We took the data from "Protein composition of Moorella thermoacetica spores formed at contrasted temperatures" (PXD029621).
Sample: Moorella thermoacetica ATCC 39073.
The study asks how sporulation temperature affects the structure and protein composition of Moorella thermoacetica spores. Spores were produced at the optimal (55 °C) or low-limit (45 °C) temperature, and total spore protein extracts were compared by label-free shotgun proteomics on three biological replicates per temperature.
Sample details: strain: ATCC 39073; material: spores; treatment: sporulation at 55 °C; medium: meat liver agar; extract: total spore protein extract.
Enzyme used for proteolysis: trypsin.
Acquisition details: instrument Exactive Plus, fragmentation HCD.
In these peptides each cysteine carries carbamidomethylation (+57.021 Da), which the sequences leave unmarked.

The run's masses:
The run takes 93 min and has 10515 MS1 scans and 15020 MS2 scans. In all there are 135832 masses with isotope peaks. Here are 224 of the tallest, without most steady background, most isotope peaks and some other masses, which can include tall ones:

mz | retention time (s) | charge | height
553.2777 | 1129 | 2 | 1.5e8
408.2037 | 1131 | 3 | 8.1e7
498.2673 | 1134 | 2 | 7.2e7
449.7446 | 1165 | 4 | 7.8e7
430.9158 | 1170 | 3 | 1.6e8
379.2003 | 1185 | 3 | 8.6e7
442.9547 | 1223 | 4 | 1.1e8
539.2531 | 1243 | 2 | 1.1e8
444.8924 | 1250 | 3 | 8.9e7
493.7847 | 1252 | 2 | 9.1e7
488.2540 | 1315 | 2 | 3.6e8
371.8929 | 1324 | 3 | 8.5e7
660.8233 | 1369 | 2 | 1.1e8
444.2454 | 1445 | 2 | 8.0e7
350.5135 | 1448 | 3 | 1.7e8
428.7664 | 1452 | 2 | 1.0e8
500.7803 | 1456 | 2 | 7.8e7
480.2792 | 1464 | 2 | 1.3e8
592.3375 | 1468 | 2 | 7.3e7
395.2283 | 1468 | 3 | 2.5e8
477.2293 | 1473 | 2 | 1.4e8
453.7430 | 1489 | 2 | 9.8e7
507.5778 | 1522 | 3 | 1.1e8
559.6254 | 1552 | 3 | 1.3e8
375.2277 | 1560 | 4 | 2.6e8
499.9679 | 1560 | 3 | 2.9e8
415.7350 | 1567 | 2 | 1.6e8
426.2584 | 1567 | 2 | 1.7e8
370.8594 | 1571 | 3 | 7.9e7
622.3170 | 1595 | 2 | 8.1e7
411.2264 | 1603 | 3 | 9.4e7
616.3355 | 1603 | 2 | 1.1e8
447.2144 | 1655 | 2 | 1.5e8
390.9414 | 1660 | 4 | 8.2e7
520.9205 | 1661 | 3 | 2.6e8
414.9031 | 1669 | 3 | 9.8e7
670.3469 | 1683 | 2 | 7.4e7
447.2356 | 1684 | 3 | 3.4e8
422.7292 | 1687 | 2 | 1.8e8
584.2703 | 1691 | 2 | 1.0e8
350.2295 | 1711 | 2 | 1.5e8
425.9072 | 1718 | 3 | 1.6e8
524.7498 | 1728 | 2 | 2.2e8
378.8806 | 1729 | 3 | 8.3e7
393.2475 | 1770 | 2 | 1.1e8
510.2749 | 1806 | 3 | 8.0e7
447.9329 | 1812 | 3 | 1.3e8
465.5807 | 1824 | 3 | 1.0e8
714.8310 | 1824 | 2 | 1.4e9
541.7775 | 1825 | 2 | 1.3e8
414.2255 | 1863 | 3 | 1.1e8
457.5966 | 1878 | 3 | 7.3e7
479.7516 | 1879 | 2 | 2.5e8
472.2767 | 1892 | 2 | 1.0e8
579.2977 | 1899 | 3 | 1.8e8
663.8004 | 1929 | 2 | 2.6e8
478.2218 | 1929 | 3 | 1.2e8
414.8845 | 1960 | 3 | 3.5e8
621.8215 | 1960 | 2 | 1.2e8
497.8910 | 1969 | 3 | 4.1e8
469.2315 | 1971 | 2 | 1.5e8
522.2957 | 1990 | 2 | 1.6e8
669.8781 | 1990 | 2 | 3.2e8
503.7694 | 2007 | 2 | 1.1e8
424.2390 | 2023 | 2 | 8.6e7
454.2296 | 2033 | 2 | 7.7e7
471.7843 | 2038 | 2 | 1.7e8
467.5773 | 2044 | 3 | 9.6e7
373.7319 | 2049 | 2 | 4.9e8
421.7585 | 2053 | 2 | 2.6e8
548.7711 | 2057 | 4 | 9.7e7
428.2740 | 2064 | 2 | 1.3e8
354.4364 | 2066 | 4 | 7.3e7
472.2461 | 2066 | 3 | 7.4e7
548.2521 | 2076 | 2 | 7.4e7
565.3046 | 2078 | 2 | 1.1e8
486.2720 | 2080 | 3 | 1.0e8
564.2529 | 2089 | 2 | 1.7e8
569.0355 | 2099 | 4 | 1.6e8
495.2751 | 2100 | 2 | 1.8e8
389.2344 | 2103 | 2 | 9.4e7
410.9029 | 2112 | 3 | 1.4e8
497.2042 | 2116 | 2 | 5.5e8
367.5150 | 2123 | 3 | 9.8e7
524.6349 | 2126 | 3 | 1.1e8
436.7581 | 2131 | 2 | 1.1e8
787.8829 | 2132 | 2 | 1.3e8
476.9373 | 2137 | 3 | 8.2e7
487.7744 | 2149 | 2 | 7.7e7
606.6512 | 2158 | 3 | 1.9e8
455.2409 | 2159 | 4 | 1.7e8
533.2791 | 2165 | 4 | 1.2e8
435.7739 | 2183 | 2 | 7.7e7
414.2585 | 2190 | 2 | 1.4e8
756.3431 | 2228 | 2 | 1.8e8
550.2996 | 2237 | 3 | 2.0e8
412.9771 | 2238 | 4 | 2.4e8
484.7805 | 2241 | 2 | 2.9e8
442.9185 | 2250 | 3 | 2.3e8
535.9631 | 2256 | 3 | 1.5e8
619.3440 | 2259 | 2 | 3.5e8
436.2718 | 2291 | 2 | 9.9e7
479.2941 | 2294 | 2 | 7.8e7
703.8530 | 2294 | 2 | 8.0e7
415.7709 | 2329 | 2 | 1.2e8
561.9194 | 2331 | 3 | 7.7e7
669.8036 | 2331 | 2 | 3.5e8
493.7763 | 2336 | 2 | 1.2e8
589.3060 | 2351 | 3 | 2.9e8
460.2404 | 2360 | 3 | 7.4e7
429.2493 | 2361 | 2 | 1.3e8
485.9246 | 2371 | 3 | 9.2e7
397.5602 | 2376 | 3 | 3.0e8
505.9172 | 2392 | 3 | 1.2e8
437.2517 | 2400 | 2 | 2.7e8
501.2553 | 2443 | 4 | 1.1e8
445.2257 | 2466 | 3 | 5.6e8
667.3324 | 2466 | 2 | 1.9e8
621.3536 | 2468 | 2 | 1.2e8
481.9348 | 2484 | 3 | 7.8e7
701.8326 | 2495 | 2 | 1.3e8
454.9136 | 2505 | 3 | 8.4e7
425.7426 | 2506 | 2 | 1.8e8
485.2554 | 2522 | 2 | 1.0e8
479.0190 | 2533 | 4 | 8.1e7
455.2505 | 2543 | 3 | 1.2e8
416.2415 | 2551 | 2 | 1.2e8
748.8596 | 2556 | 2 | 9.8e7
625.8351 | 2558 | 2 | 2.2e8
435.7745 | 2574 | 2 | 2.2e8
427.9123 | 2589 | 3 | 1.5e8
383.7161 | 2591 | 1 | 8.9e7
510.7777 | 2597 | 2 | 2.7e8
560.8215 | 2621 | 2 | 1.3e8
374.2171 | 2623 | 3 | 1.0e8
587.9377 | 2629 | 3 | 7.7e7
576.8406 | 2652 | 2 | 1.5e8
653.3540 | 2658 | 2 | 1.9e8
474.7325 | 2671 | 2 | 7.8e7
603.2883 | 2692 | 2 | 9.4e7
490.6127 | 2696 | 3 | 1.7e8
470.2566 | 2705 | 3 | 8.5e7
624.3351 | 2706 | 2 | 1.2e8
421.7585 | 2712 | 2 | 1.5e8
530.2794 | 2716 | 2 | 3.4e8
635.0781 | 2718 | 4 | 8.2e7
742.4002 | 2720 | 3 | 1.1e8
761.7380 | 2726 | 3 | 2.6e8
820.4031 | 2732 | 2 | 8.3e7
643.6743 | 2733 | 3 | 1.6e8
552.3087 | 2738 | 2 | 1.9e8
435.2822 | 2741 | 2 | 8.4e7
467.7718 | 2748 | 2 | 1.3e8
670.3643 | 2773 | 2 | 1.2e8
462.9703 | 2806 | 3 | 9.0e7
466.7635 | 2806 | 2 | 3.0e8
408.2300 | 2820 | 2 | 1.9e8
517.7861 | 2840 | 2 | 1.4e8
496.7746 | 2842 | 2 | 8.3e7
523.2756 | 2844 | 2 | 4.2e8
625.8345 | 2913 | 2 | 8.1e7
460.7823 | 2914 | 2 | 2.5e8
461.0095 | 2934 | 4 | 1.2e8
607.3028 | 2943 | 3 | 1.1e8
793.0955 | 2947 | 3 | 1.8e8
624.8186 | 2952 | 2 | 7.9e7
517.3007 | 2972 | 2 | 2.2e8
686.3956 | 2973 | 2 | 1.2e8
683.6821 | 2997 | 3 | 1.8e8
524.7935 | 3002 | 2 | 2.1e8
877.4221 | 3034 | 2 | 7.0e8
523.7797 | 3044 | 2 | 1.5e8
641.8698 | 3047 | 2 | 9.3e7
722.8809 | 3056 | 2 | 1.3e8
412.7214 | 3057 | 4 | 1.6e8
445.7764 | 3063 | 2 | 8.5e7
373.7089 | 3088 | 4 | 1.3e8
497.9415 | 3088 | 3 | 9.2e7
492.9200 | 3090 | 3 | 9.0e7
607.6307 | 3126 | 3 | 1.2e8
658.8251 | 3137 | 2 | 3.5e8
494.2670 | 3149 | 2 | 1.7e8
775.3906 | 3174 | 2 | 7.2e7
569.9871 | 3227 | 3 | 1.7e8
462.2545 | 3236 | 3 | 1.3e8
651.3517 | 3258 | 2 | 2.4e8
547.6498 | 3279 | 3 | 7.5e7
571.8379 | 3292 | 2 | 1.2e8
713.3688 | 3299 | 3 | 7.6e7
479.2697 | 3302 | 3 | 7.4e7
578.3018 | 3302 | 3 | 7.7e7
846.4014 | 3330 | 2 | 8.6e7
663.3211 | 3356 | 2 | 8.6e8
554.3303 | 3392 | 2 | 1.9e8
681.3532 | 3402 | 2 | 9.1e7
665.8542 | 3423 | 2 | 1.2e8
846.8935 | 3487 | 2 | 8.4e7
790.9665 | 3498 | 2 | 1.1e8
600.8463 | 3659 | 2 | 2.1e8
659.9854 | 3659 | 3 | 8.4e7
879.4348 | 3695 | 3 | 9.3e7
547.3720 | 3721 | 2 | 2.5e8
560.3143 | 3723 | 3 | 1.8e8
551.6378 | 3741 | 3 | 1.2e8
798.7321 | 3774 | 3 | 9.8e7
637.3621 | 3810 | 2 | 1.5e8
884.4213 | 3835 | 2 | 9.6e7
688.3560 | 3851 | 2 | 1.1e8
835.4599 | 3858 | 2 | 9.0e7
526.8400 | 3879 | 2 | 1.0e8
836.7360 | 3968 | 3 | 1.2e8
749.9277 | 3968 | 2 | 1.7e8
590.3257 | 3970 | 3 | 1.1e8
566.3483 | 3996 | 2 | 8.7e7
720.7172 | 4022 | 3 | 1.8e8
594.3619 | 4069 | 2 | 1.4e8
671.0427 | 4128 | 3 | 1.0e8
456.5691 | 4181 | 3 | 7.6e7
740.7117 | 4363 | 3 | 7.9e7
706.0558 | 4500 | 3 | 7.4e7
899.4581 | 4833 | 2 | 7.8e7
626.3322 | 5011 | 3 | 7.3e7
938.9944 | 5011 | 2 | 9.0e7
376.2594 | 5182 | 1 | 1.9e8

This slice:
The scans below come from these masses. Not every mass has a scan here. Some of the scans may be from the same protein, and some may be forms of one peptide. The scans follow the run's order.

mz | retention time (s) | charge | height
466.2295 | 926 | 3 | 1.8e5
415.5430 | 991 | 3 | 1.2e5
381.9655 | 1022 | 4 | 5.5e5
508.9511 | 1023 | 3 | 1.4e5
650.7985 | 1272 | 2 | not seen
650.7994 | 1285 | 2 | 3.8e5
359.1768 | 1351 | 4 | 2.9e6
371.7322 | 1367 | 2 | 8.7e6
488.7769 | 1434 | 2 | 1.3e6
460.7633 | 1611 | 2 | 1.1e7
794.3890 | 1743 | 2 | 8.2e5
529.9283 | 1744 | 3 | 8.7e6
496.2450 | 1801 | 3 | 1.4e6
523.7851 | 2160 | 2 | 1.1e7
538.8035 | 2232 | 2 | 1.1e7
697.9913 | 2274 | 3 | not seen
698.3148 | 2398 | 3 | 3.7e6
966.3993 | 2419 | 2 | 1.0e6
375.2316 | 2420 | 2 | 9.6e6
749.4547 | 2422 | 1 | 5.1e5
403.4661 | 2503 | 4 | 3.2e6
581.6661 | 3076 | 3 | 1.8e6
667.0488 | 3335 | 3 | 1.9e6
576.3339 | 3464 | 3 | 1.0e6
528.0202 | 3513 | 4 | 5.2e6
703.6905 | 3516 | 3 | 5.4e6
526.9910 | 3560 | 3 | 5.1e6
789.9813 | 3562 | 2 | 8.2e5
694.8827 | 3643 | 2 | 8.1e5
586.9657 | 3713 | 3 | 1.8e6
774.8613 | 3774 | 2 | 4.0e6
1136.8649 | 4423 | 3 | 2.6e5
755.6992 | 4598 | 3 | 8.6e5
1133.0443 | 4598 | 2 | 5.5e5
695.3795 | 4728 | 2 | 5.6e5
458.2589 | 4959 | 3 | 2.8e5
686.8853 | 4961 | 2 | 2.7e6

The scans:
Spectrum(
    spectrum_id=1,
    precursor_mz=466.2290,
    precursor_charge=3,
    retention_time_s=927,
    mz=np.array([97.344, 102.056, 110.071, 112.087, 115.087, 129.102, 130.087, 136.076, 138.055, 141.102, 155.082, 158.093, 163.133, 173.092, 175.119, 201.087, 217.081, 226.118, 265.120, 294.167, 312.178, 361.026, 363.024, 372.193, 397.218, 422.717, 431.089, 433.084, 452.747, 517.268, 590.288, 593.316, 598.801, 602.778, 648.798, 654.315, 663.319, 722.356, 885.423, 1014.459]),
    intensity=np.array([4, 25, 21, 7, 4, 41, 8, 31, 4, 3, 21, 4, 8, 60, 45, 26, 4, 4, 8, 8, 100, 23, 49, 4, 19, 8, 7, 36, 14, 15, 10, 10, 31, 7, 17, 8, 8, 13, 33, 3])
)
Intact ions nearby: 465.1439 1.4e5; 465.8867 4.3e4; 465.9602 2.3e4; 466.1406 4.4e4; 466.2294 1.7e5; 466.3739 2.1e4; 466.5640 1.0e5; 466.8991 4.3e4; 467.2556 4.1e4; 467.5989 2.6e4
Matched peaks: 175.119 y1, 312.178 y2, 452.747 y7^2, 517.268 y8^2, 598.801 y9^2, 663.319 y10^2, 201.087 b2, 158.093 y1-17, 294.167 y2-18, 590.288 y9-17^2, 654.315 y10-18^2, 602.778 b10-18^2, 173.092 a2, 102.056 imm. E, 110.071 imm. H, 112.087 imm. R-17, 136.076 imm. Y
Shortlist: {"AEYEAHIRDHR": "95%"}

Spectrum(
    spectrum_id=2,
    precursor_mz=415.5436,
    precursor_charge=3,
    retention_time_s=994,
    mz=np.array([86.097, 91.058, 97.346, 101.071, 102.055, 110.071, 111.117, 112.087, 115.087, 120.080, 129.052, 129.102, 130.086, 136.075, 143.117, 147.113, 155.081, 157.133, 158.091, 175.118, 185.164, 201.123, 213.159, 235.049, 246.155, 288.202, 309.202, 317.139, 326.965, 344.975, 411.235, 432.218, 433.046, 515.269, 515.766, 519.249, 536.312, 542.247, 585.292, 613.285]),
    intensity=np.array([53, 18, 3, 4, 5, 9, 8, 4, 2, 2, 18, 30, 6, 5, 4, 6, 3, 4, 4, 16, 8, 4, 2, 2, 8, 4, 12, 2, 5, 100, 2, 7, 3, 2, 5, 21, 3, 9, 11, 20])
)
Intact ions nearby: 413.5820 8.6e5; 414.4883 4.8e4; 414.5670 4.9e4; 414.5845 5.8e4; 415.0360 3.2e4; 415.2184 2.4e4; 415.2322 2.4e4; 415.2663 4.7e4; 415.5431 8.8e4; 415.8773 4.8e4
Matched peaks: 175.118 y1, 246.155 y2, 432.218 y4, 519.249 y5, 317.139 b2, 542.247 b5, 613.285 b6, 158.091 y1-17, 585.292 a6, 86.097 imm. L/I, 102.055 imm. E, 112.087 imm. R-17
Shortlist: {"RCPAGAISGEAR": "99%"}

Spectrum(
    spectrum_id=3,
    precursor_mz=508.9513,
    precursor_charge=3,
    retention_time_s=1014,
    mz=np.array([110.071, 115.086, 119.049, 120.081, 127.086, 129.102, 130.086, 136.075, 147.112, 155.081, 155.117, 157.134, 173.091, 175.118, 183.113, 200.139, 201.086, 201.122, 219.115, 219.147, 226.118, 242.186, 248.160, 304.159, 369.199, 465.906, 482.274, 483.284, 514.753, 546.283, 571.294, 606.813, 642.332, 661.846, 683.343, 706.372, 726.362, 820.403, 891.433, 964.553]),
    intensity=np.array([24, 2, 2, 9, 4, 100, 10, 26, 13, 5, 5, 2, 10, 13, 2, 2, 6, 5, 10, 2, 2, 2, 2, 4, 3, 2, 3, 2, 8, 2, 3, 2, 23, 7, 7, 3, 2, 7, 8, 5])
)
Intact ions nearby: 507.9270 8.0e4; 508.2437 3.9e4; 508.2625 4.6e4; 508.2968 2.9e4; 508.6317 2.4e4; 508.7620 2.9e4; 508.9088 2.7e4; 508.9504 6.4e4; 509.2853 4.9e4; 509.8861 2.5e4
Matched peaks: 175.118 y1, 304.159 y2, 546.283 y4, 683.343 y5, 820.403 y6, 891.433 y7, 514.753 y8^2, 571.294 y9^2, 606.813 y10^2, 642.332 y11^2, 706.372 y12^2, 242.186 b2, 110.071 imm. H
Shortlist: {"LKAALHAHHLEER": "99%"}

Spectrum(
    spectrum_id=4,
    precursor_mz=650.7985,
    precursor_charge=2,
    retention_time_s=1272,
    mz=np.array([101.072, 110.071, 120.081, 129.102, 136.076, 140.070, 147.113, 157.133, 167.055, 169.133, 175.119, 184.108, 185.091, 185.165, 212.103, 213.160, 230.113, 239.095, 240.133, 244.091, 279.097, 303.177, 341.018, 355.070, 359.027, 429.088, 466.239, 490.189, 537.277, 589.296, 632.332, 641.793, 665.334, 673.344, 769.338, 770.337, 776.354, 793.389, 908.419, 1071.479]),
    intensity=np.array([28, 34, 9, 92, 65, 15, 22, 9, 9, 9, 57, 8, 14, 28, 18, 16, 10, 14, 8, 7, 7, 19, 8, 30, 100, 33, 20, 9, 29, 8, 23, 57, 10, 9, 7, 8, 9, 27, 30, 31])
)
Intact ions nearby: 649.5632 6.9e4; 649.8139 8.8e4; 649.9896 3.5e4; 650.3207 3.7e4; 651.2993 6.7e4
Matched peaks: 175.119 y1, 303.177 y2, 466.239 y3, 537.277 y4, 665.334 y5, 793.389 y6, 908.419 y7, 1071.479 y8, 230.113 b2, 212.103 b2-18, 490.189 b4-18, 101.072 a1, 641.793 prec-18^2, 244.091 int. DQ, 279.097 int. YD, 136.076 imm. Y
Shortlist: {"QTYDQQAYQR": "99%"}

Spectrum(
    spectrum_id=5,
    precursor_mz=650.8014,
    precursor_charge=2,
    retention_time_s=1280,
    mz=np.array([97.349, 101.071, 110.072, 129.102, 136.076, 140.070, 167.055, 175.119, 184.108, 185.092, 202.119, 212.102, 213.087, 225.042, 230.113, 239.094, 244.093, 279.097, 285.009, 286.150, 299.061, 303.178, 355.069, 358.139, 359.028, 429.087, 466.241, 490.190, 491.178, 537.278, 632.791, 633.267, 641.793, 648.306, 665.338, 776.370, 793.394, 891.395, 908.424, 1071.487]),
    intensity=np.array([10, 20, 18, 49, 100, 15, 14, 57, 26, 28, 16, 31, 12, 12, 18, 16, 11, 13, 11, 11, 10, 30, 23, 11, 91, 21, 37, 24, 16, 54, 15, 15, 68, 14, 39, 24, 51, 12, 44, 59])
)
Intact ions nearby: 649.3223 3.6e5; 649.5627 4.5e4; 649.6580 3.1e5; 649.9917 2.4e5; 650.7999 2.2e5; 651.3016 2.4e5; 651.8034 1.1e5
The same precursor as scan 4 and at about the same time. The peaks in common include scan 4's y1, y2, y3, y4, y5, y6, y7 and y8.
Matched peaks: 175.119 y1, 303.178 y2, 466.241 y3, 537.278 y4, 665.338 y5, 793.394 y6, 908.424 y7, 1071.487 y8, 230.113 b2, 286.150 y2-17, 648.306 y5-17, 776.370 y6-17, 891.395 y7-17, 212.102 b2-18, 213.087 b2-17, 490.190 b4-18, 491.178 b4-17, 101.071 a1, 202.119 a2, 641.793 prec-18^2, 244.093 int. DQ, 279.097 int. YD, 136.076 imm. Y
Shortlist: {"QTYDQQAYQR": "99%"}

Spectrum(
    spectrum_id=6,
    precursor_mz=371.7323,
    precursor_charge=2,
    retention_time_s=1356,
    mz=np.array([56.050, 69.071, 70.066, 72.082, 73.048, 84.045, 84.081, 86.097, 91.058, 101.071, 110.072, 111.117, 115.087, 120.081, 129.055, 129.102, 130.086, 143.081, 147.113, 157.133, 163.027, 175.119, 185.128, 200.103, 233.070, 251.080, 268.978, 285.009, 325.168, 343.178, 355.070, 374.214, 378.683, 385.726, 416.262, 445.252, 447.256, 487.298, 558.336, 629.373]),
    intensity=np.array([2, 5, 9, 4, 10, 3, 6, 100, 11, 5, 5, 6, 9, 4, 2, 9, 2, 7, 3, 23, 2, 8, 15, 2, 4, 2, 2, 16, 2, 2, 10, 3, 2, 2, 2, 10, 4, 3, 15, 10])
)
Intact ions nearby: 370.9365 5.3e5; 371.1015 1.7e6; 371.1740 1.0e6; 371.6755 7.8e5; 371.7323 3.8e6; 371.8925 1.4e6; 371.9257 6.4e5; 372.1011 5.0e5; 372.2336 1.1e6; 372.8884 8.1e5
Matched peaks: 175.119 y1, 374.214 y3, 445.252 y4, 558.336 y5, 629.373 y6, 185.128 b2, 157.133 a2, 200.103 int. AQ, 84.045 imm. Q-17, 86.097 imm. L/I, 101.071 imm. Q
Shortlist: {"IALAQAR": "99%"}

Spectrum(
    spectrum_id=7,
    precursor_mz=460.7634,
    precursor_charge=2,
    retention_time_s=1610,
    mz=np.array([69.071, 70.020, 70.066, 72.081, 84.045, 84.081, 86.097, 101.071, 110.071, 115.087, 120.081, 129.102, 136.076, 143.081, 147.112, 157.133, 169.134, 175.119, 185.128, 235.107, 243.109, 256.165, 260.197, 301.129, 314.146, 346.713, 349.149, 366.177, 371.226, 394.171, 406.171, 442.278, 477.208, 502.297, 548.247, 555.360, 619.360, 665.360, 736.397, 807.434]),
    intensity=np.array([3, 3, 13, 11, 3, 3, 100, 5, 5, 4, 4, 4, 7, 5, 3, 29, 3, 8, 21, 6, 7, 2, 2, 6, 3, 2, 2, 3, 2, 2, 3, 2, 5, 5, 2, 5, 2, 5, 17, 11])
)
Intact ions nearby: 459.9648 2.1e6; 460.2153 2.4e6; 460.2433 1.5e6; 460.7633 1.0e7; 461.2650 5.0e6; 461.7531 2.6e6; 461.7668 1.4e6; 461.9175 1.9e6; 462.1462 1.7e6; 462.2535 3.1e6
Matched peaks: 147.112 y1, 260.197 y2, 502.297 y4, 665.360 y5, 736.397 y6, 807.434 y7, 185.128 b2, 256.165 b3, 129.102 y1-18, 371.226 y3-17, 157.133 a2, 115.087 int. AA-28, 143.081 int. AA, 235.107 int. AY, 243.109 int. NQ, 349.149 int. AYN, 406.171 int. YNQ, 477.208 int. AYNQ, 84.045 imm. Q-17, 84.081 imm. K-17, 86.097 imm. L/I, 101.071 imm. Q, 136.076 imm. Y
Shortlist: {"IAAYNQIK": "99%"}

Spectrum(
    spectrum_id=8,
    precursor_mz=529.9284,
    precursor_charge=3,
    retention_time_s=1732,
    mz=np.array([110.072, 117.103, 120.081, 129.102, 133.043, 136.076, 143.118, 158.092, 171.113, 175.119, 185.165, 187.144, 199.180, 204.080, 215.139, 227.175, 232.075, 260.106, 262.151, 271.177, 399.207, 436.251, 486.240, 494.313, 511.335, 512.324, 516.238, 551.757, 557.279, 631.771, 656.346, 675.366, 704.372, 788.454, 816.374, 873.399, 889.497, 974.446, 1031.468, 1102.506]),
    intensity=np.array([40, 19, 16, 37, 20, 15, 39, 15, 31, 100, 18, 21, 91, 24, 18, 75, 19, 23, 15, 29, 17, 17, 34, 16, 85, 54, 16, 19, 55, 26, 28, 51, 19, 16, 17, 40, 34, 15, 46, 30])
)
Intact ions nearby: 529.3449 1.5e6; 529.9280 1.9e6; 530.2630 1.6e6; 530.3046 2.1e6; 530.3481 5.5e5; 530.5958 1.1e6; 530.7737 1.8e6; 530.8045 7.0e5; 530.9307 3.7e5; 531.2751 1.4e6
Matched peaks: 175.119 y1, 262.151 y2, 399.207 y3, 486.240 y4, 557.279 y5, 656.346 y6, 816.374 y7, 873.399 y8, 974.446 y9, 1031.468 y10, 516.238 y10^2, 1102.506 y11, 551.757 y11^2, 631.771 y12^2, 227.175 b2, 158.092 y1-17, 199.180 a2, 143.118 int. VA-28, 171.113 int. VA, 204.080 int. CA-28, 232.075 int. CA, 260.106 int. VC, 110.072 imm. H, 133.043 imm. C(cam)
Shortlist: {"ILVCAGTGCVASHSR": "99%"}

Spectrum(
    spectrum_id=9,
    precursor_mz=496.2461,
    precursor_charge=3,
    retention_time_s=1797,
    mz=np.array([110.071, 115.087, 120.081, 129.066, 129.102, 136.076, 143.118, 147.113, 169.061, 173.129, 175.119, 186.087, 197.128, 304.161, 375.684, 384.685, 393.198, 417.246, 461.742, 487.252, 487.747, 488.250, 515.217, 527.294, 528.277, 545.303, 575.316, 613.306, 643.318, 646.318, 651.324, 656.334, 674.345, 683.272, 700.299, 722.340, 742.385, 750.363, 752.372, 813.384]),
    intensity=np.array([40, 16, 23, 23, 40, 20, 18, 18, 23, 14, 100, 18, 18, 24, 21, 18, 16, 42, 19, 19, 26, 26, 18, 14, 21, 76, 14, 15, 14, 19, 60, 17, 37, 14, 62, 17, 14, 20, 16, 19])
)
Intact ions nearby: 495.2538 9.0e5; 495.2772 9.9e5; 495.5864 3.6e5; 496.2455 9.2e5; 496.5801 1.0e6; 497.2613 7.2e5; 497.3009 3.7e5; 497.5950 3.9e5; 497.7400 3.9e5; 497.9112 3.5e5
Matched peaks: 175.119 y1, 304.161 y2, 417.246 y3, 545.303 y4, 674.345 y5, 651.324 y11^2, 186.087 b2, 700.299 b7, 813.384 b8, 527.294 y4-18, 528.277 y4-17, 656.334 y5-18, 169.061 b2-17, 683.272 b7-17
Shortlist: {"GQGREGDLEQLER": "99%"}

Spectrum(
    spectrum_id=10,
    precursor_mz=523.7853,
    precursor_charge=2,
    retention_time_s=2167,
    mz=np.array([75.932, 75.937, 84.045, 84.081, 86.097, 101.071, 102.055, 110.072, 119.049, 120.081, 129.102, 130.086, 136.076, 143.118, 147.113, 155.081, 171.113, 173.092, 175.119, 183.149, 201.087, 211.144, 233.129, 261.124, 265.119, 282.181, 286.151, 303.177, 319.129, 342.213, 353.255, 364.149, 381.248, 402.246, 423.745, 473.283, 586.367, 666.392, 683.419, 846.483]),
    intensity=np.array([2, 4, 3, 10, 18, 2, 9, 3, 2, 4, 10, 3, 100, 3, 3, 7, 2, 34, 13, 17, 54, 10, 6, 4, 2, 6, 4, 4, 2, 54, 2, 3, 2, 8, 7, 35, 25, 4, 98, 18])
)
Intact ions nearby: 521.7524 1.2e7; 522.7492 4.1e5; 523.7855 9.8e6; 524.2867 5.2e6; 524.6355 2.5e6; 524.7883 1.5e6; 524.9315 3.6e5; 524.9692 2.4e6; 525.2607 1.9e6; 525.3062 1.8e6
Matched peaks: 175.119 y1, 303.177 y2, 402.246 y3, 473.283 y4, 586.367 y5, 683.419 y6, 342.213 y6^2, 846.483 y7, 423.745 y7^2, 201.087 b2, 364.149 b3, 286.151 y2-17, 666.392 y6-17, 173.092 a2, 143.118 int. AV-28, 171.113 int. AV, 183.149 int. PL-28, 211.144 int. PL, 233.129 int. YP-28, 261.124 int. YP, 282.181 int. PLA, 381.248 int. PLAV, 84.045 imm. E-18, 86.097 imm. L/I, 101.071 imm. Q, 102.055 imm. E, 136.076 imm. Y
Shortlist: {"AEYPLAVQR": "99%"}

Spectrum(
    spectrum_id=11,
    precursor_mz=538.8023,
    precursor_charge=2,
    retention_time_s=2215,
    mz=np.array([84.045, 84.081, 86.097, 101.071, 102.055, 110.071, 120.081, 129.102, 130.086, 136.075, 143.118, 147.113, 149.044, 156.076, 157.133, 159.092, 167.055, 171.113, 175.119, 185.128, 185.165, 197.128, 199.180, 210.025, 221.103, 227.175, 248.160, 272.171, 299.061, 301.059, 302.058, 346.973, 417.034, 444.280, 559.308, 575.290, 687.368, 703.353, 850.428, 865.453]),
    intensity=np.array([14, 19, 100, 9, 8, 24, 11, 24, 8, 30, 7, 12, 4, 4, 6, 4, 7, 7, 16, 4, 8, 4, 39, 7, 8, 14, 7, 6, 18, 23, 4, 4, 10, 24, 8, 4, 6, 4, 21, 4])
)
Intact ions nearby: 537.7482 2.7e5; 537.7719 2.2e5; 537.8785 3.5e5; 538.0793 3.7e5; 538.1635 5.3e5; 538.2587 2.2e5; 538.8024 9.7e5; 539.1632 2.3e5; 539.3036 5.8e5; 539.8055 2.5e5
Matched peaks: 147.113 y1, 248.160 y2, 444.280 y4, 559.308 y5, 687.368 y6, 850.428 y7, 227.175 b2, 129.102 y1-18, 130.086 y1-17, 199.180 a2, 197.128 int. PV, 84.045 imm. Q-17, 84.081 imm. K-17, 86.097 imm. L/I, 101.071 imm. Q, 136.075 imm. Y
Shortlist: {"LLYQDPVTK": "99%"}

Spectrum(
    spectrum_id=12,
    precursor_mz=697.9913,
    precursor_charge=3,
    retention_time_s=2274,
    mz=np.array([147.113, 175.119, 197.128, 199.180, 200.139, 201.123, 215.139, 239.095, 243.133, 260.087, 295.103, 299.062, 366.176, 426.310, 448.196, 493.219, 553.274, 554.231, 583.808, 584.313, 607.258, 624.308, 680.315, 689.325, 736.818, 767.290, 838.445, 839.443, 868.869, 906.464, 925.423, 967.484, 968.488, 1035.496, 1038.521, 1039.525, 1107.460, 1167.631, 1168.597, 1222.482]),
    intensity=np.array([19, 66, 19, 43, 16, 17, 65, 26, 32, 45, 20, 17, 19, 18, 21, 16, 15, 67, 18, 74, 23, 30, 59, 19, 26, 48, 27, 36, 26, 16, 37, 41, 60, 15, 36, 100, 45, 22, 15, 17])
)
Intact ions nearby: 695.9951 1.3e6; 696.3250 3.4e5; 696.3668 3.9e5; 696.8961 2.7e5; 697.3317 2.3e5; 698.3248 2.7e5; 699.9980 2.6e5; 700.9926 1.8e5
Matched peaks: 175.119 y1, 493.219 y4, 607.258 y5, 767.290 y6, 448.196 y7^2, 1107.460 y9, 554.231 y9^2, 1222.482 y10, 736.818 y12^2, 868.869 y14^2, 925.423 y15^2, 243.133 b2, 967.484 b8-18, 215.139 a2, 366.176 int. HID
Shortlist: {"ELLTYHIDPDKCNGCTR": "99%"}

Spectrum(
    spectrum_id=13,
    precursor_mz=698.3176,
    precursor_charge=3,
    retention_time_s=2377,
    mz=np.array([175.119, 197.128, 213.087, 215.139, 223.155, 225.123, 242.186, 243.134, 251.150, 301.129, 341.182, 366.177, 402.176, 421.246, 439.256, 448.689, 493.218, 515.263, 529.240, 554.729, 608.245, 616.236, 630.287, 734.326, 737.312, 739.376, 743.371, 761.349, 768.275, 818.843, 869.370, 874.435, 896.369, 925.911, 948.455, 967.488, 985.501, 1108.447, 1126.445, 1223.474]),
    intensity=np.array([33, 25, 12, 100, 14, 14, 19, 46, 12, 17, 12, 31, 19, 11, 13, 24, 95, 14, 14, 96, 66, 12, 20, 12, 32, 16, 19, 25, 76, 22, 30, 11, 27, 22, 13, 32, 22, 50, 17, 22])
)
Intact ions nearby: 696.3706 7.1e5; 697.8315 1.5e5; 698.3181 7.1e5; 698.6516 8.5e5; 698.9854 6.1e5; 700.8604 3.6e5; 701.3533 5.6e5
Against scan 12, the neutral mass is about 0.98 Da heavier. Recurring here: that scan's b2, y1 and y4. Moved by the same mass, divided by the ion's charge: scan 12's y5 to 608.245, y6 to 768.275, y7^2 to 448.689, y9 to 1108.447, y9^2 to 554.729.
Matched peaks: 175.119 y1, 493.218 y4, 608.245 y5, 768.275 y6, 896.369 y7, 448.689 y7^2, 1108.447 y9, 554.729 y9^2, 1223.474 y10, 737.312 y12^2, 818.843 y13^2, 869.370 y14^2, 925.911 y15^2, 243.134 b2, 985.501 b8, 225.123 b2-18, 439.256 b4-18, 739.376 b6-18, 967.488 b8-18, 215.139 a2, 213.087 int. DP, 223.155 int. HI-28, 251.150 int. HI, 301.129 int. YH, 341.182 int. PDK, 366.177 int. HID, 402.176 int. TYH, 515.263 int. LTYH, 529.240 int. YHID, 616.236 int. PDKCN(deam)
Shortlist: {"ELLTYHIDPDKCN(deam)GCTR": "99%"}

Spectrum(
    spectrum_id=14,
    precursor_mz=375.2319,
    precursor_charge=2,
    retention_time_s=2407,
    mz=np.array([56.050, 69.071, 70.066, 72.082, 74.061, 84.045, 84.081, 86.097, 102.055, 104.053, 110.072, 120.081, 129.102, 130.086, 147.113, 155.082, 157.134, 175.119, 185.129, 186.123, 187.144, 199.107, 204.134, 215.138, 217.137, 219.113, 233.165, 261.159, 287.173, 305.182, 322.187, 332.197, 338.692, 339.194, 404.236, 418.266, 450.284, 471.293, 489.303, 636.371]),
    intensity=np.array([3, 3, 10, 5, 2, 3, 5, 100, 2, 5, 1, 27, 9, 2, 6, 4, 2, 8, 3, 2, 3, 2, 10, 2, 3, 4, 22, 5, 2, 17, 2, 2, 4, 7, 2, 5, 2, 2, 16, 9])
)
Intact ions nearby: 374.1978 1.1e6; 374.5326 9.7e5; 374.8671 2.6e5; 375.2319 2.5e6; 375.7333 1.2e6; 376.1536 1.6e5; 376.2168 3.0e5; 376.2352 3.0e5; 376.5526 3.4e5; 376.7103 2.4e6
Matched peaks: 147.113 y1, 204.134 y2, 305.182 y3, 418.266 y4, 489.303 y5, 636.371 y6, 261.159 b2, 332.197 b3, 129.102 y1-18, 130.086 y1-17, 186.123 y2-18, 287.173 y3-18, 471.293 y5-18, 233.165 a2, 157.134 int. AL-28, 185.129 int. AL, 187.144 int. LT-28, 215.138 int. LT, 219.113 int. FA, 74.061 imm. T, 84.081 imm. K-17, 86.097 imm. L/I, 120.081 imm. F
Shortlist: {"IFALTGK": "99%"}

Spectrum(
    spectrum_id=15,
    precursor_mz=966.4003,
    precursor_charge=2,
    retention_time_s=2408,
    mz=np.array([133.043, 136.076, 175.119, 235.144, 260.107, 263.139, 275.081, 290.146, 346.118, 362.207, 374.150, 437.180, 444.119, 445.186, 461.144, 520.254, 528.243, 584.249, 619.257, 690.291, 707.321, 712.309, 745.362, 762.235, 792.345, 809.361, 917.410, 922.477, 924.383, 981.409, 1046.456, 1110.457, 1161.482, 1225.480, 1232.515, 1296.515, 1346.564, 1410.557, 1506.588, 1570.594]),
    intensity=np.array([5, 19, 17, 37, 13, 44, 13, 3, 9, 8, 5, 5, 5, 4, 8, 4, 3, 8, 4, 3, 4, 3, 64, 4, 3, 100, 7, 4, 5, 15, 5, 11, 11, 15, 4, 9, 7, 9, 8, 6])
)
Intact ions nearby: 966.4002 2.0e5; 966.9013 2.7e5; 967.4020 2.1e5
Matched peaks: 175.119 y1, 290.146 y2, 437.180 y3, 584.249 y4, 712.309 y6, 809.361 y7, 924.383 y8, 981.409 y9, 1110.457 y10, 1225.480 y11, 1296.515 y12, 1410.557 y13, 1570.594 y14, 263.139 b2, 362.207 b3, 707.321 b6, 520.254 y4-64, 745.362 y7-64, 917.410 y9-64, 1046.456 y10-64, 1161.482 y11-64, 1232.515 y12-64, 1346.564 y13-64, 1506.588 y14-64, 619.257 b5-17, 690.291 b6-17, 235.144 a2, 260.107 int. VC, 275.081 int. CN, 346.118 int. CNA, 374.150 int. VCN, 445.186 int. VCNA, 461.144 int. CNAD, 133.043 imm. C(cam), 136.076 imm. Y
Shortlist: {"YVVCNADEGDPGAFM(ox)DR": "99%"}

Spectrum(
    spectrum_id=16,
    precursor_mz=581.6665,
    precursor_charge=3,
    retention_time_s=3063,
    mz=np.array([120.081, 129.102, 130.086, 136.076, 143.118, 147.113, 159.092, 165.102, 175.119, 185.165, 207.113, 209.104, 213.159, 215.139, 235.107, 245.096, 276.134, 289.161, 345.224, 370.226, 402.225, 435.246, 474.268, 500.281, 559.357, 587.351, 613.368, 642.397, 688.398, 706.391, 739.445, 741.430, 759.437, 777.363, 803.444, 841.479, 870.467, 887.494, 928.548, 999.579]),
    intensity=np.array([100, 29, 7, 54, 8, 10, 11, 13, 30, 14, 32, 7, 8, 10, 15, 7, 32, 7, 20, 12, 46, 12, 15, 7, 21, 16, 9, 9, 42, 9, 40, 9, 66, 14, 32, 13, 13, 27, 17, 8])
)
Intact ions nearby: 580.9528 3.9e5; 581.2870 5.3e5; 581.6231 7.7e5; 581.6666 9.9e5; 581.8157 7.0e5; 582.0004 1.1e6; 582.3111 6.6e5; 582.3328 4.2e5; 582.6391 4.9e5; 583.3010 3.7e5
Matched peaks: 175.119 y1, 559.357 y5, 706.391 y6, 803.444 y7, 402.225 y7^2, 500.281 b5, 613.368 b6, 841.479 b8, 642.397 y6-64, 739.445 y7-64, 370.226 y7-64^2
Shortlist: {"VKNTGLVEVPM(ox)GITLR": "90%"}

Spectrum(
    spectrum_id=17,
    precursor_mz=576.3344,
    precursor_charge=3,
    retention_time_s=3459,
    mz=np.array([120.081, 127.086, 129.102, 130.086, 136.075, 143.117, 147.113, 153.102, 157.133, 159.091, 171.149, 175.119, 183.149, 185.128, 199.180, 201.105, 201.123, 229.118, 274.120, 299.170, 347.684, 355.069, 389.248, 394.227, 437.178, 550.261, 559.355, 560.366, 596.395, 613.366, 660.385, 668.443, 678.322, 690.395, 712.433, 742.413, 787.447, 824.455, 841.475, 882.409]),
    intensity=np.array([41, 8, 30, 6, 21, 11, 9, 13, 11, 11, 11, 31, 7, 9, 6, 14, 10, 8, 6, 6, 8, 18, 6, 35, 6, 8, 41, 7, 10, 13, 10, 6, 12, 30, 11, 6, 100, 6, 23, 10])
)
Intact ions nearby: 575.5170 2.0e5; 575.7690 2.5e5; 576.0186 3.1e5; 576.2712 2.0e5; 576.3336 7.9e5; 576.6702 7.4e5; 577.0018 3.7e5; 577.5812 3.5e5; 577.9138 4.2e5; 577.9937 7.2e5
Compared with scan 16, this peptide measures about 16.00 Da lighter. Recurring here: scan 16's b6, b8, y1 and y5. Shifted by that mass, divided by the ion's charge: that scan's y6 to 690.395, y7 to 787.447, y7^2 to 394.227.
Matched peaks: 175.119 y1, 389.248 y3, 559.355 y5, 690.395 y6, 787.447 y7, 394.227 y7^2, 613.366 b6, 712.433 b7, 841.475 b8, 824.455 b8-17, 201.123 int. VE-28, 229.118 int. VE
Shortlist: {"VKNTGLVEVPMGITLR": "99%"}

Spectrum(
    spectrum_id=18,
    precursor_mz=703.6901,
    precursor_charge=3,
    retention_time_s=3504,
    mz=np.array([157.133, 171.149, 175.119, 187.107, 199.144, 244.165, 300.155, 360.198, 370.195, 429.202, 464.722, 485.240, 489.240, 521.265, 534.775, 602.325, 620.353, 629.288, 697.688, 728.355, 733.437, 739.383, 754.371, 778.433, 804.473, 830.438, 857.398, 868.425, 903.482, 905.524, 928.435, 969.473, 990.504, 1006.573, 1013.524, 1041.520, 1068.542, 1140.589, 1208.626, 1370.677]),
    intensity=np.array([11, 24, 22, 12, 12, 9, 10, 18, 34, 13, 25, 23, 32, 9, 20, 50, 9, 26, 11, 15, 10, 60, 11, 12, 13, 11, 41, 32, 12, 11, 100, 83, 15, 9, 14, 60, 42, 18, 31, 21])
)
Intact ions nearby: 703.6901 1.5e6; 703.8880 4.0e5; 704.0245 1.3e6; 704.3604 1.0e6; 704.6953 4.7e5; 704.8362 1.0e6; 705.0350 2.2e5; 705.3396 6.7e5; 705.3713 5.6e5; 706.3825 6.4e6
Matched peaks: 175.119 y1, 360.198 y3, 489.240 y4, 602.325 y5, 739.383 y6, 370.195 y6^2, 868.425 y7, 969.473 y8, 485.240 y8^2, 1068.542 y9, 534.775 y9^2, 629.288 b5, 728.355 b6, 857.398 b7, 429.202 b7^2, 928.435 b8, 464.722 b8^2, 1041.520 b9, 521.265 b9^2, 1140.589 b10, 1370.677 b12, 754.371 b13^2, 1013.524 a9, 697.688 prec-18^3, 300.155 int. VEA
Shortlist: {"VREEDVEAIVTEHLEQGR": "99%"}

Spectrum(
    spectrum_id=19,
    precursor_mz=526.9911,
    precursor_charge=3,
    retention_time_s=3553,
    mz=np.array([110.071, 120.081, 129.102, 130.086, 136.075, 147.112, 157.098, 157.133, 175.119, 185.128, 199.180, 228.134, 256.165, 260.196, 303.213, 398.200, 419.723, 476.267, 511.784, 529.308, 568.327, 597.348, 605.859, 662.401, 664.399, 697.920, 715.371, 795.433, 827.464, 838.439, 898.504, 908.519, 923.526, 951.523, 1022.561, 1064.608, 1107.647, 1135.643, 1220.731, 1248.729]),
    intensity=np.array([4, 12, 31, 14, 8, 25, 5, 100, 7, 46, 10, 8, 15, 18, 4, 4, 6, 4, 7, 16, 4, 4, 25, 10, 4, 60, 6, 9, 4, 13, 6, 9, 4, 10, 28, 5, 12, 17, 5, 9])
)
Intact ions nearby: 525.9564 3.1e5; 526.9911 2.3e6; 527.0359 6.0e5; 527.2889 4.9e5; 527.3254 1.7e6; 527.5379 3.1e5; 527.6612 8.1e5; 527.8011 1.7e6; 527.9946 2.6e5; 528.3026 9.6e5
Matched peaks: 147.112 y1, 260.196 y2, 605.859 y10^2, 662.401 y11^2, 697.920 y12^2, 185.128 b2, 256.165 b3, 129.102 y1-18, 130.086 y1-17, 597.348 y10-17^2, 157.133 a2
Shortlist: {"ALALPREEVINIIK": "90%"}
Likely interfering peptide: GVAYLFLGSK, 2+, precursor 527.80. Ions: 157.098 b2, 228.134 b3, 664.399 y6, 827.464 y7, 898.504 y8

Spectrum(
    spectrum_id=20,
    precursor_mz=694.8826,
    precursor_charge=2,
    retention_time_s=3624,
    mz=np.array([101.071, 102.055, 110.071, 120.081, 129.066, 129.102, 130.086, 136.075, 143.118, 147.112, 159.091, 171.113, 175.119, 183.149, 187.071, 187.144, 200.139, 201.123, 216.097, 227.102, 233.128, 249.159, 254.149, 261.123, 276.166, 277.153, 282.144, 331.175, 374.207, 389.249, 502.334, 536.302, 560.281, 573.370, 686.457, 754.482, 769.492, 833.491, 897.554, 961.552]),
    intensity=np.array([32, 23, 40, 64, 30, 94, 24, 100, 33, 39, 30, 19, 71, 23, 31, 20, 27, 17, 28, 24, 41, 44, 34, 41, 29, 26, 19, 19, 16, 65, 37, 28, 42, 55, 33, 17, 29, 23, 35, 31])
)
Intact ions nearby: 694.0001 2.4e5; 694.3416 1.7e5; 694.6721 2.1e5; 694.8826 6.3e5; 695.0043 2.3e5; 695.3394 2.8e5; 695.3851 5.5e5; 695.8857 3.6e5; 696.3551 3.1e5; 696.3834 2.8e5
Matched peaks: 175.119 y1, 276.166 y2, 389.249 y3, 502.334 y4, 573.370 y5, 686.457 y6, 833.491 y7, 961.552 y8, 187.071 b2, 769.492 y7-64, 897.554 y8-64, 536.302 y9-18^2, 282.144 b3-18, 102.055 a1, 101.071 imm. Q
Shortlist: {"EGIQQM(ox)LAILTR": "99%"}

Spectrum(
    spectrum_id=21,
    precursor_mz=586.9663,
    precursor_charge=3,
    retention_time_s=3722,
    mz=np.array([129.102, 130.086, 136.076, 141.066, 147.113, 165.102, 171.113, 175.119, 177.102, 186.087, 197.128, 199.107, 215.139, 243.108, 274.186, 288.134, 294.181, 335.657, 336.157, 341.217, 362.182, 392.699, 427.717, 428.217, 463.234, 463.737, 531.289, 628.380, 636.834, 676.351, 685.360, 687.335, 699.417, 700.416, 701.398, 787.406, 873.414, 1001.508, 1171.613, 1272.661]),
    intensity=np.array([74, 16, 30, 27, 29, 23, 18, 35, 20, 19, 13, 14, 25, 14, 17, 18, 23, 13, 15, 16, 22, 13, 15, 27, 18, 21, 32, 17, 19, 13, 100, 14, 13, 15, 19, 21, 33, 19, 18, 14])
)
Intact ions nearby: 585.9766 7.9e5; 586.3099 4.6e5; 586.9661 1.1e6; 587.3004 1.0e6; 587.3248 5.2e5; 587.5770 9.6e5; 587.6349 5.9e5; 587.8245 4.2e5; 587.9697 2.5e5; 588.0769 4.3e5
Matched peaks: 147.113 y1, 294.181 y2, 687.335 y5, 873.414 y6, 1001.508 y7, 1171.613 y9, 1272.661 y10, 636.834 y10^2, 685.360 y11^2, 787.406 y13^2, 186.087 b3, 243.108 b4, 129.102 y1-18, 130.086 y1-17, 335.657 y5-17^2, 676.351 y11-18^2, 171.113 int. GL, 199.107 int. PT, 136.076 imm. Y
Shortlist: {"GGAGFPTGLKWEYTFK": "99%"}

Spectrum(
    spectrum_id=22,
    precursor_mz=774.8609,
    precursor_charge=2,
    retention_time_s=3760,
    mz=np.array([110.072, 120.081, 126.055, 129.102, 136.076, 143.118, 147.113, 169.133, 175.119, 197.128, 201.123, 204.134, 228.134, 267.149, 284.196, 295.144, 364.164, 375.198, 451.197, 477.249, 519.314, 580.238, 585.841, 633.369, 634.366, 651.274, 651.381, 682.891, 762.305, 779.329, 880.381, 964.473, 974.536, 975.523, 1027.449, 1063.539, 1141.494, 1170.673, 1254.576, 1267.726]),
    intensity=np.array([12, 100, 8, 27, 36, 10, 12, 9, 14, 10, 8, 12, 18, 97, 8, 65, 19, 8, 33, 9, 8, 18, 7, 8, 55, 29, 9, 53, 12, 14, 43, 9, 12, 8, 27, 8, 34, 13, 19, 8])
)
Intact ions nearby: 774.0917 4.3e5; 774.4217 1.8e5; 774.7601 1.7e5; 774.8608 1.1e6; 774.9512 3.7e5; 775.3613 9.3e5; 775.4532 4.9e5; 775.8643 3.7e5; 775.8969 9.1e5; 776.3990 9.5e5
Matched peaks: 147.113 y1, 204.134 y2, 364.164 y3, 451.197 y4, 580.238 y5, 651.274 y6, 779.329 y7, 880.381 y8, 1027.449 y9, 1141.494 y10, 1254.576 y11, 295.144 b2, 129.102 y1-18, 762.305 y7-17, 267.149 a2, 228.134 int. LN, 120.081 imm. F
Shortlist: {"FFLNFTQAESCGK": "99%"}

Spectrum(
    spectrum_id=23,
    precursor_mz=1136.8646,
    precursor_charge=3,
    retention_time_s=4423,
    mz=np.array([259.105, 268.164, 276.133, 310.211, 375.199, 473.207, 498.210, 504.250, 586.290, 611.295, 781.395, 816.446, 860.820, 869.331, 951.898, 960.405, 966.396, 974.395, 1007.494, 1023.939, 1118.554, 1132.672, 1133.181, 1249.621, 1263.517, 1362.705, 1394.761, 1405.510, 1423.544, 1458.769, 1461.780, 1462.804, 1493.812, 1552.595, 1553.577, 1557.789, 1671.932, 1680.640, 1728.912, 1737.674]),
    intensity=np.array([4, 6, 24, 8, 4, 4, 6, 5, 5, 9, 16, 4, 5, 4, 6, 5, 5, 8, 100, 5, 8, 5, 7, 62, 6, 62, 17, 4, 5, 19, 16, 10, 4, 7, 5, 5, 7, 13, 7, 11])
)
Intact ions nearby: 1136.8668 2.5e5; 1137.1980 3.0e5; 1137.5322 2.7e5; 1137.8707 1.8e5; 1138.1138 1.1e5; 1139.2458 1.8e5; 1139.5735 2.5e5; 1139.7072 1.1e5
Matched peaks: 498.210 y3, 611.295 y4, 781.395 y6, 1007.494 y8, 504.250 y8^2, 1249.621 y10, 1362.705 y11, 1461.780 y12, 1671.932 y14, 1728.912 y15, 276.133 b2, 375.199 b3, 1263.517 b11, 1423.544 b12, 1552.595 b13, 1680.640 b14, 1737.674 b15, 869.331 b15^2, 974.395 b17^2, 1023.939 b18^2, 259.105 b2-17, 473.207 b4-17, 860.820 b15-17^2, 268.164 int. GPL, 310.211 int. PLV
Shortlist: {"FQVDNTGCHGFCEQGPLVIIEPEGILYCR": "99%"}

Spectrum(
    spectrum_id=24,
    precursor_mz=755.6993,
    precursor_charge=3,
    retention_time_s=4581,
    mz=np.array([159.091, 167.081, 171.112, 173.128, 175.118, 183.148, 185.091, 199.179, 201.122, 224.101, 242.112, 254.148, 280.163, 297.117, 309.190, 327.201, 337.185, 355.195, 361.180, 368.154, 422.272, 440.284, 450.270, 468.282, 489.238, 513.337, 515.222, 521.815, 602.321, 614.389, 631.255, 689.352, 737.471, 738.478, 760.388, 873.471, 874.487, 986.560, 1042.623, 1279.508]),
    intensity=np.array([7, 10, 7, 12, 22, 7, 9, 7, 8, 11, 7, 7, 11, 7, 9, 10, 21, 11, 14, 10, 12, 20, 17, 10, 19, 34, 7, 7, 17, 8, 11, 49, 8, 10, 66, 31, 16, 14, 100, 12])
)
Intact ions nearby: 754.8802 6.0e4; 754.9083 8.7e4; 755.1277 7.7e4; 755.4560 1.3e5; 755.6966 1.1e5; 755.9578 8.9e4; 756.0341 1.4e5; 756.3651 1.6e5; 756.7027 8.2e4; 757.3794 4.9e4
Matched peaks: 175.118 y1, 361.180 y3, 489.238 y4, 602.321 y5, 689.352 y6, 760.388 y7, 873.471 y8, 986.560 y9, 1279.508 b13, 297.117 b4-18, 368.154 b5-18, 515.222 b6-18
Shortlist: {"EGAGAFVCGEETALLASIQGER": "90%"}

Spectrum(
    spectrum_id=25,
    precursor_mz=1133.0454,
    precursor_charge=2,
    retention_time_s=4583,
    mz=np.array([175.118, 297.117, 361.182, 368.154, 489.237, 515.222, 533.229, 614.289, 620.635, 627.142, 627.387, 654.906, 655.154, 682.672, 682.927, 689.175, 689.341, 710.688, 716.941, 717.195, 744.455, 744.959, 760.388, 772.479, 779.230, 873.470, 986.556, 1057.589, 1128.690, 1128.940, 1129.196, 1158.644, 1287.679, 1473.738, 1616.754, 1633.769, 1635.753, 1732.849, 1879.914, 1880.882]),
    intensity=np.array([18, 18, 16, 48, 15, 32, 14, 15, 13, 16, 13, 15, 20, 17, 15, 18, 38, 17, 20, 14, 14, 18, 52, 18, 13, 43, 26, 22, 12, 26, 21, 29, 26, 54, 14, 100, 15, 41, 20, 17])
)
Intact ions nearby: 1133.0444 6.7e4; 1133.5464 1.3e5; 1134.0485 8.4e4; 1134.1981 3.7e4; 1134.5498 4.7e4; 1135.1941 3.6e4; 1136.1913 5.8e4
Same neutral mass as scan 24, in a different charge state and at about the same time. The peaks in common include that scan's y1, y3, y4, y6, y7, y8 and y9.
Matched peaks: 175.118 y1, 361.182 y3, 489.237 y4, 689.341 y6, 760.388 y7, 873.470 y8, 986.556 y9, 1057.589 y10, 1158.644 y11, 1287.679 y12, 1473.738 y14, 1633.769 y15, 1732.849 y16, 1879.914 y17, 533.229 b6, 1616.754 y15-17, 297.117 b4-18, 368.154 b5-18, 515.222 b6-18, 614.289 b7-18
Shortlist: {"EGAGAFVCGEETALLASIQGER": "99%"}

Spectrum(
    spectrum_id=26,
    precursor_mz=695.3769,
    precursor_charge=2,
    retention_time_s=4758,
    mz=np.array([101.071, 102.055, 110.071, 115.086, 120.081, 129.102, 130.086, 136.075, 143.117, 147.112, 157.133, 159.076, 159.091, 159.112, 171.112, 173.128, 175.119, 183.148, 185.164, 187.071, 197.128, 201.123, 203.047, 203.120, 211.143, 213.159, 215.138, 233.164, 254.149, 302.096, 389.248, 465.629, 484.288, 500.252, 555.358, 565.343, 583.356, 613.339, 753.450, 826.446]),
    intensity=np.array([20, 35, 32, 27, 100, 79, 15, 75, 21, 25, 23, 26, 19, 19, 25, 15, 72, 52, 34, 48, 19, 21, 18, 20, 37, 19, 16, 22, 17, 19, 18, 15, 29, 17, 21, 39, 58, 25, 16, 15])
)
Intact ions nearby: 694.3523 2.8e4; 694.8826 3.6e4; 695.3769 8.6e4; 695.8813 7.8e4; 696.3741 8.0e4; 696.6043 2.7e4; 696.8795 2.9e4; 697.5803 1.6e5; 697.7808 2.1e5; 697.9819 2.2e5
Matched peaks: nothing assigned
Shortlist: unknown

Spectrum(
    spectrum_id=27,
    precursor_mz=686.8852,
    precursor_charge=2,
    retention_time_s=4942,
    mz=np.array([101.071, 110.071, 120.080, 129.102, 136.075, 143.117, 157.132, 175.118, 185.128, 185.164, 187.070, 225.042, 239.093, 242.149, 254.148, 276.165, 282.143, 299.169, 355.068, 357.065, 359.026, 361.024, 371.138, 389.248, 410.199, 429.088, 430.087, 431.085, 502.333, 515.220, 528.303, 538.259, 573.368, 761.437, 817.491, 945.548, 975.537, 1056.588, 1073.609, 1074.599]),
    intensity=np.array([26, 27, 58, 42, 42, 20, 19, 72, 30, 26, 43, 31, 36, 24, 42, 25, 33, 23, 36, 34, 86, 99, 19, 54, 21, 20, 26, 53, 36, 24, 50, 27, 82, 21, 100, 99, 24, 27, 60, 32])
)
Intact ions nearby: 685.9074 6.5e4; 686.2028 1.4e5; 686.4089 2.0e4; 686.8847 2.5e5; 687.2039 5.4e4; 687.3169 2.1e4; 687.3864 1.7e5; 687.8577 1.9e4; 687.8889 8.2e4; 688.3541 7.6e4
Against scan 20, the neutral mass is about 15.99 Da lighter. Recurring here: that scan's b2, y1, y2, y3, y4 and y5. Moved by the same mass: scan 20's y7 to 817.491, y8 to 945.548.
Matched peaks: 175.118 y1, 276.165 y2, 389.248 y3, 502.333 y4, 573.368 y5, 817.491 y7, 945.548 y8, 1073.609 y9, 187.070 b2, 1056.588 y9-17, 528.303 y9-18^2, 282.143 b3-18, 410.199 b4-18, 538.259 b5-18, 157.132 int. LA-28, 185.128 int. LA, 242.149 int. IQ, 299.169 int. GIQ, 101.071 imm. Q
Shortlist: {"EGIQQMLAILTR": "99%"}

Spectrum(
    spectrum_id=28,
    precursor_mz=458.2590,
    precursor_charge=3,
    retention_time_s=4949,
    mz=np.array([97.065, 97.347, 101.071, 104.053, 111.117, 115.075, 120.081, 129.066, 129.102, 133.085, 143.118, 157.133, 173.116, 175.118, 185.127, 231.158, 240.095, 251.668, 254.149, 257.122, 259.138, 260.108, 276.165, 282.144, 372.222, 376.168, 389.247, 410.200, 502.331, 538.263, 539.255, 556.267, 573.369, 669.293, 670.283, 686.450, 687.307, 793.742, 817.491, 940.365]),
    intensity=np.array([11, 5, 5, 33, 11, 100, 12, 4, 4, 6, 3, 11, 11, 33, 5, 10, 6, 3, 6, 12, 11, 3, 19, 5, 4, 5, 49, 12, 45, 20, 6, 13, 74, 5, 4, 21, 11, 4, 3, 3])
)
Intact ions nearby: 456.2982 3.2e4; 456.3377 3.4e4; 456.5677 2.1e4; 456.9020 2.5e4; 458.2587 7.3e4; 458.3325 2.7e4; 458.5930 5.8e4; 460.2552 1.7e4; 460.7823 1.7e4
The same neutral mass as scan 27, in a different charge state and at about the same time. Recurring here: that scan's y1, y2, y3, y4, y5 and y7.
Matched peaks: 175.118 y1, 276.165 y2, 389.247 y3, 502.331 y4, 251.668 y4^2, 573.369 y5, 686.450 y6, 817.491 y7, 556.267 b5, 687.307 b6, 259.138 y2-17, 372.222 y3-17, 282.144 b3-18, 410.200 b4-18, 538.263 b5-18, 669.293 b6-18, 670.283 b6-17, 157.133 int. LA-28, 185.127 int. LA, 257.122 int. QQ, 101.071 imm. Q, 104.053 imm. M
Shortlist: {"EGIQQMLAILTR": "99%"}

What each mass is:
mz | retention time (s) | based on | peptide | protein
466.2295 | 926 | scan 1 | AEYEAHIRDHR | NADH dehydrogenase (Quinone) (Q2RHA2)
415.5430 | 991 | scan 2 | RCPAGAISGEAR | NADH dehydrogenase (Quinone) (Q2RHA2)
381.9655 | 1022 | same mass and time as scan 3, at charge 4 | LKAALHAHHLEER | NADH dehydrogenase (Quinone) (Q2RHA2)
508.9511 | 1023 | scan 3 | LKAALHAHHLEER | NADH dehydrogenase (Quinone) (Q2RHA2)
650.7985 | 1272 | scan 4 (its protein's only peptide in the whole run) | QTYDQQAYQR | SpoVA protein (Q2RIQ0) (rests on one peptide)
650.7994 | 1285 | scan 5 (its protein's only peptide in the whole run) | QTYDQQAYQR | SpoVA protein (Q2RIQ0) (rests on one peptide)
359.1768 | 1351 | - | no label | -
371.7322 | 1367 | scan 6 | IALAQAR | NADH dehydrogenase (Quinone) (Q2RHA2)
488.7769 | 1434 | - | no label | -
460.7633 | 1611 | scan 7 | IAAYNQIK | NADH dehydrogenase (Quinone) (Q2RHA2)
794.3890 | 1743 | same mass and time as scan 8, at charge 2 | ILVCAGTGCVASHSR | NADH dehydrogenase (Quinone) (Q2RHA2)
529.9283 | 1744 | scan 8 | ILVCAGTGCVASHSR | NADH dehydrogenase (Quinone) (Q2RHA2)
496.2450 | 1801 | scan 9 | GQGREGDLEQLER | NADH dehydrogenase (Quinone) (Q2RHA2)
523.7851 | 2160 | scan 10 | AEYPLAVQR | NADH dehydrogenase (Quinone) (Q2RHA2)
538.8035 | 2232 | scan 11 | LLYQDPVTK | NADH dehydrogenase (Quinone) (Q2RHA2)
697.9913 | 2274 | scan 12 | ELLTYHIDPDKCNGCTR | NADH dehydrogenase (Quinone) (Q2RHA2)
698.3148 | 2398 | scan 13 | ELLTYHIDPDKCN(deam)GCTR | NADH dehydrogenase (Quinone) (Q2RHA2)
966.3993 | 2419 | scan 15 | YVVCNADEGDPGAFM(ox)DR | NADH dehydrogenase (Quinone) (Q2RHA2)
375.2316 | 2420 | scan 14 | IFALTGK | NADH dehydrogenase (Quinone) (Q2RHA2)
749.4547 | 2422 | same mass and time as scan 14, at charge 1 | IFALTGK | NADH dehydrogenase (Quinone) (Q2RHA2)
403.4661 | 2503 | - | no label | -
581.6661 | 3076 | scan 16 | VKNTGLVEVPM(ox)GITLR | NADH dehydrogenase (Quinone) (Q2RHA2)
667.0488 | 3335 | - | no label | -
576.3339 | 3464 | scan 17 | VKNTGLVEVPMGITLR | NADH dehydrogenase (Quinone) (Q2RHA2)
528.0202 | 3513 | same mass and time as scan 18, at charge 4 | VREEDVEAIVTEHLEQGR | NADH dehydrogenase (Quinone) (Q2RHA2)
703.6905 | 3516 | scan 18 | VREEDVEAIVTEHLEQGR | NADH dehydrogenase (Quinone) (Q2RHA2)
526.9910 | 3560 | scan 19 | ALALPREEVINIIK | NADH dehydrogenase (Quinone) (Q2RHA2)
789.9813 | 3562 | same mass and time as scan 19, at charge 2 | ALALPREEVINIIK | NADH dehydrogenase (Quinone) (Q2RHA2)
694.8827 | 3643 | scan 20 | EGIQQM(ox)LAILTR | NADH dehydrogenase (Quinone) (Q2RHA2)
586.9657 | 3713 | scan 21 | GGAGFPTGLKWEYTFK | NADH dehydrogenase (Quinone) (Q2RHA2)
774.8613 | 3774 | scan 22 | FFLNFTQAESCGK | NADH dehydrogenase (Quinone) (Q2RHA2)
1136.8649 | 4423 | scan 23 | FQVDNTGCHGFCEQGPLVIIEPEGILYCR | NADH dehydrogenase (Quinone) (Q2RHA2)
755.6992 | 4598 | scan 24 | EGAGAFVCGEETALLASIQGER | NADH dehydrogenase (Quinone) (Q2RHA2)
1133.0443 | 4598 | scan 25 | EGAGAFVCGEETALLASIQGER | NADH dehydrogenase (Quinone) (Q2RHA2)
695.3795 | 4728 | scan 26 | no label | -
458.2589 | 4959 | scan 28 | EGIQQMLAILTR | NADH dehydrogenase (Quinone) (Q2RHA2)
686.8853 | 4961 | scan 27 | EGIQQMLAILTR | NADH dehydrogenase (Quinone) (Q2RHA2)

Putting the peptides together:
- Scans 1, 2, 3, 6, 7, 8, 9, 10, 11, 12, 13, 14, 15, 16, 17, 18, 19, 20, 21, 22, 23, 24, 25, 27 and 28: 20 peptides of NADH dehydrogenase (Quinone) (Moth_1887, Q2RHA2). These scans cover residues 4-18, 24-83, 88-96, 99-106, 142-155, 163-178, 185-201, 233-241, 244-250, 272-293, 348-370, 440-452, 458-469, 473-485, 515-525, 533-549 and 553-564 of its 592 residues.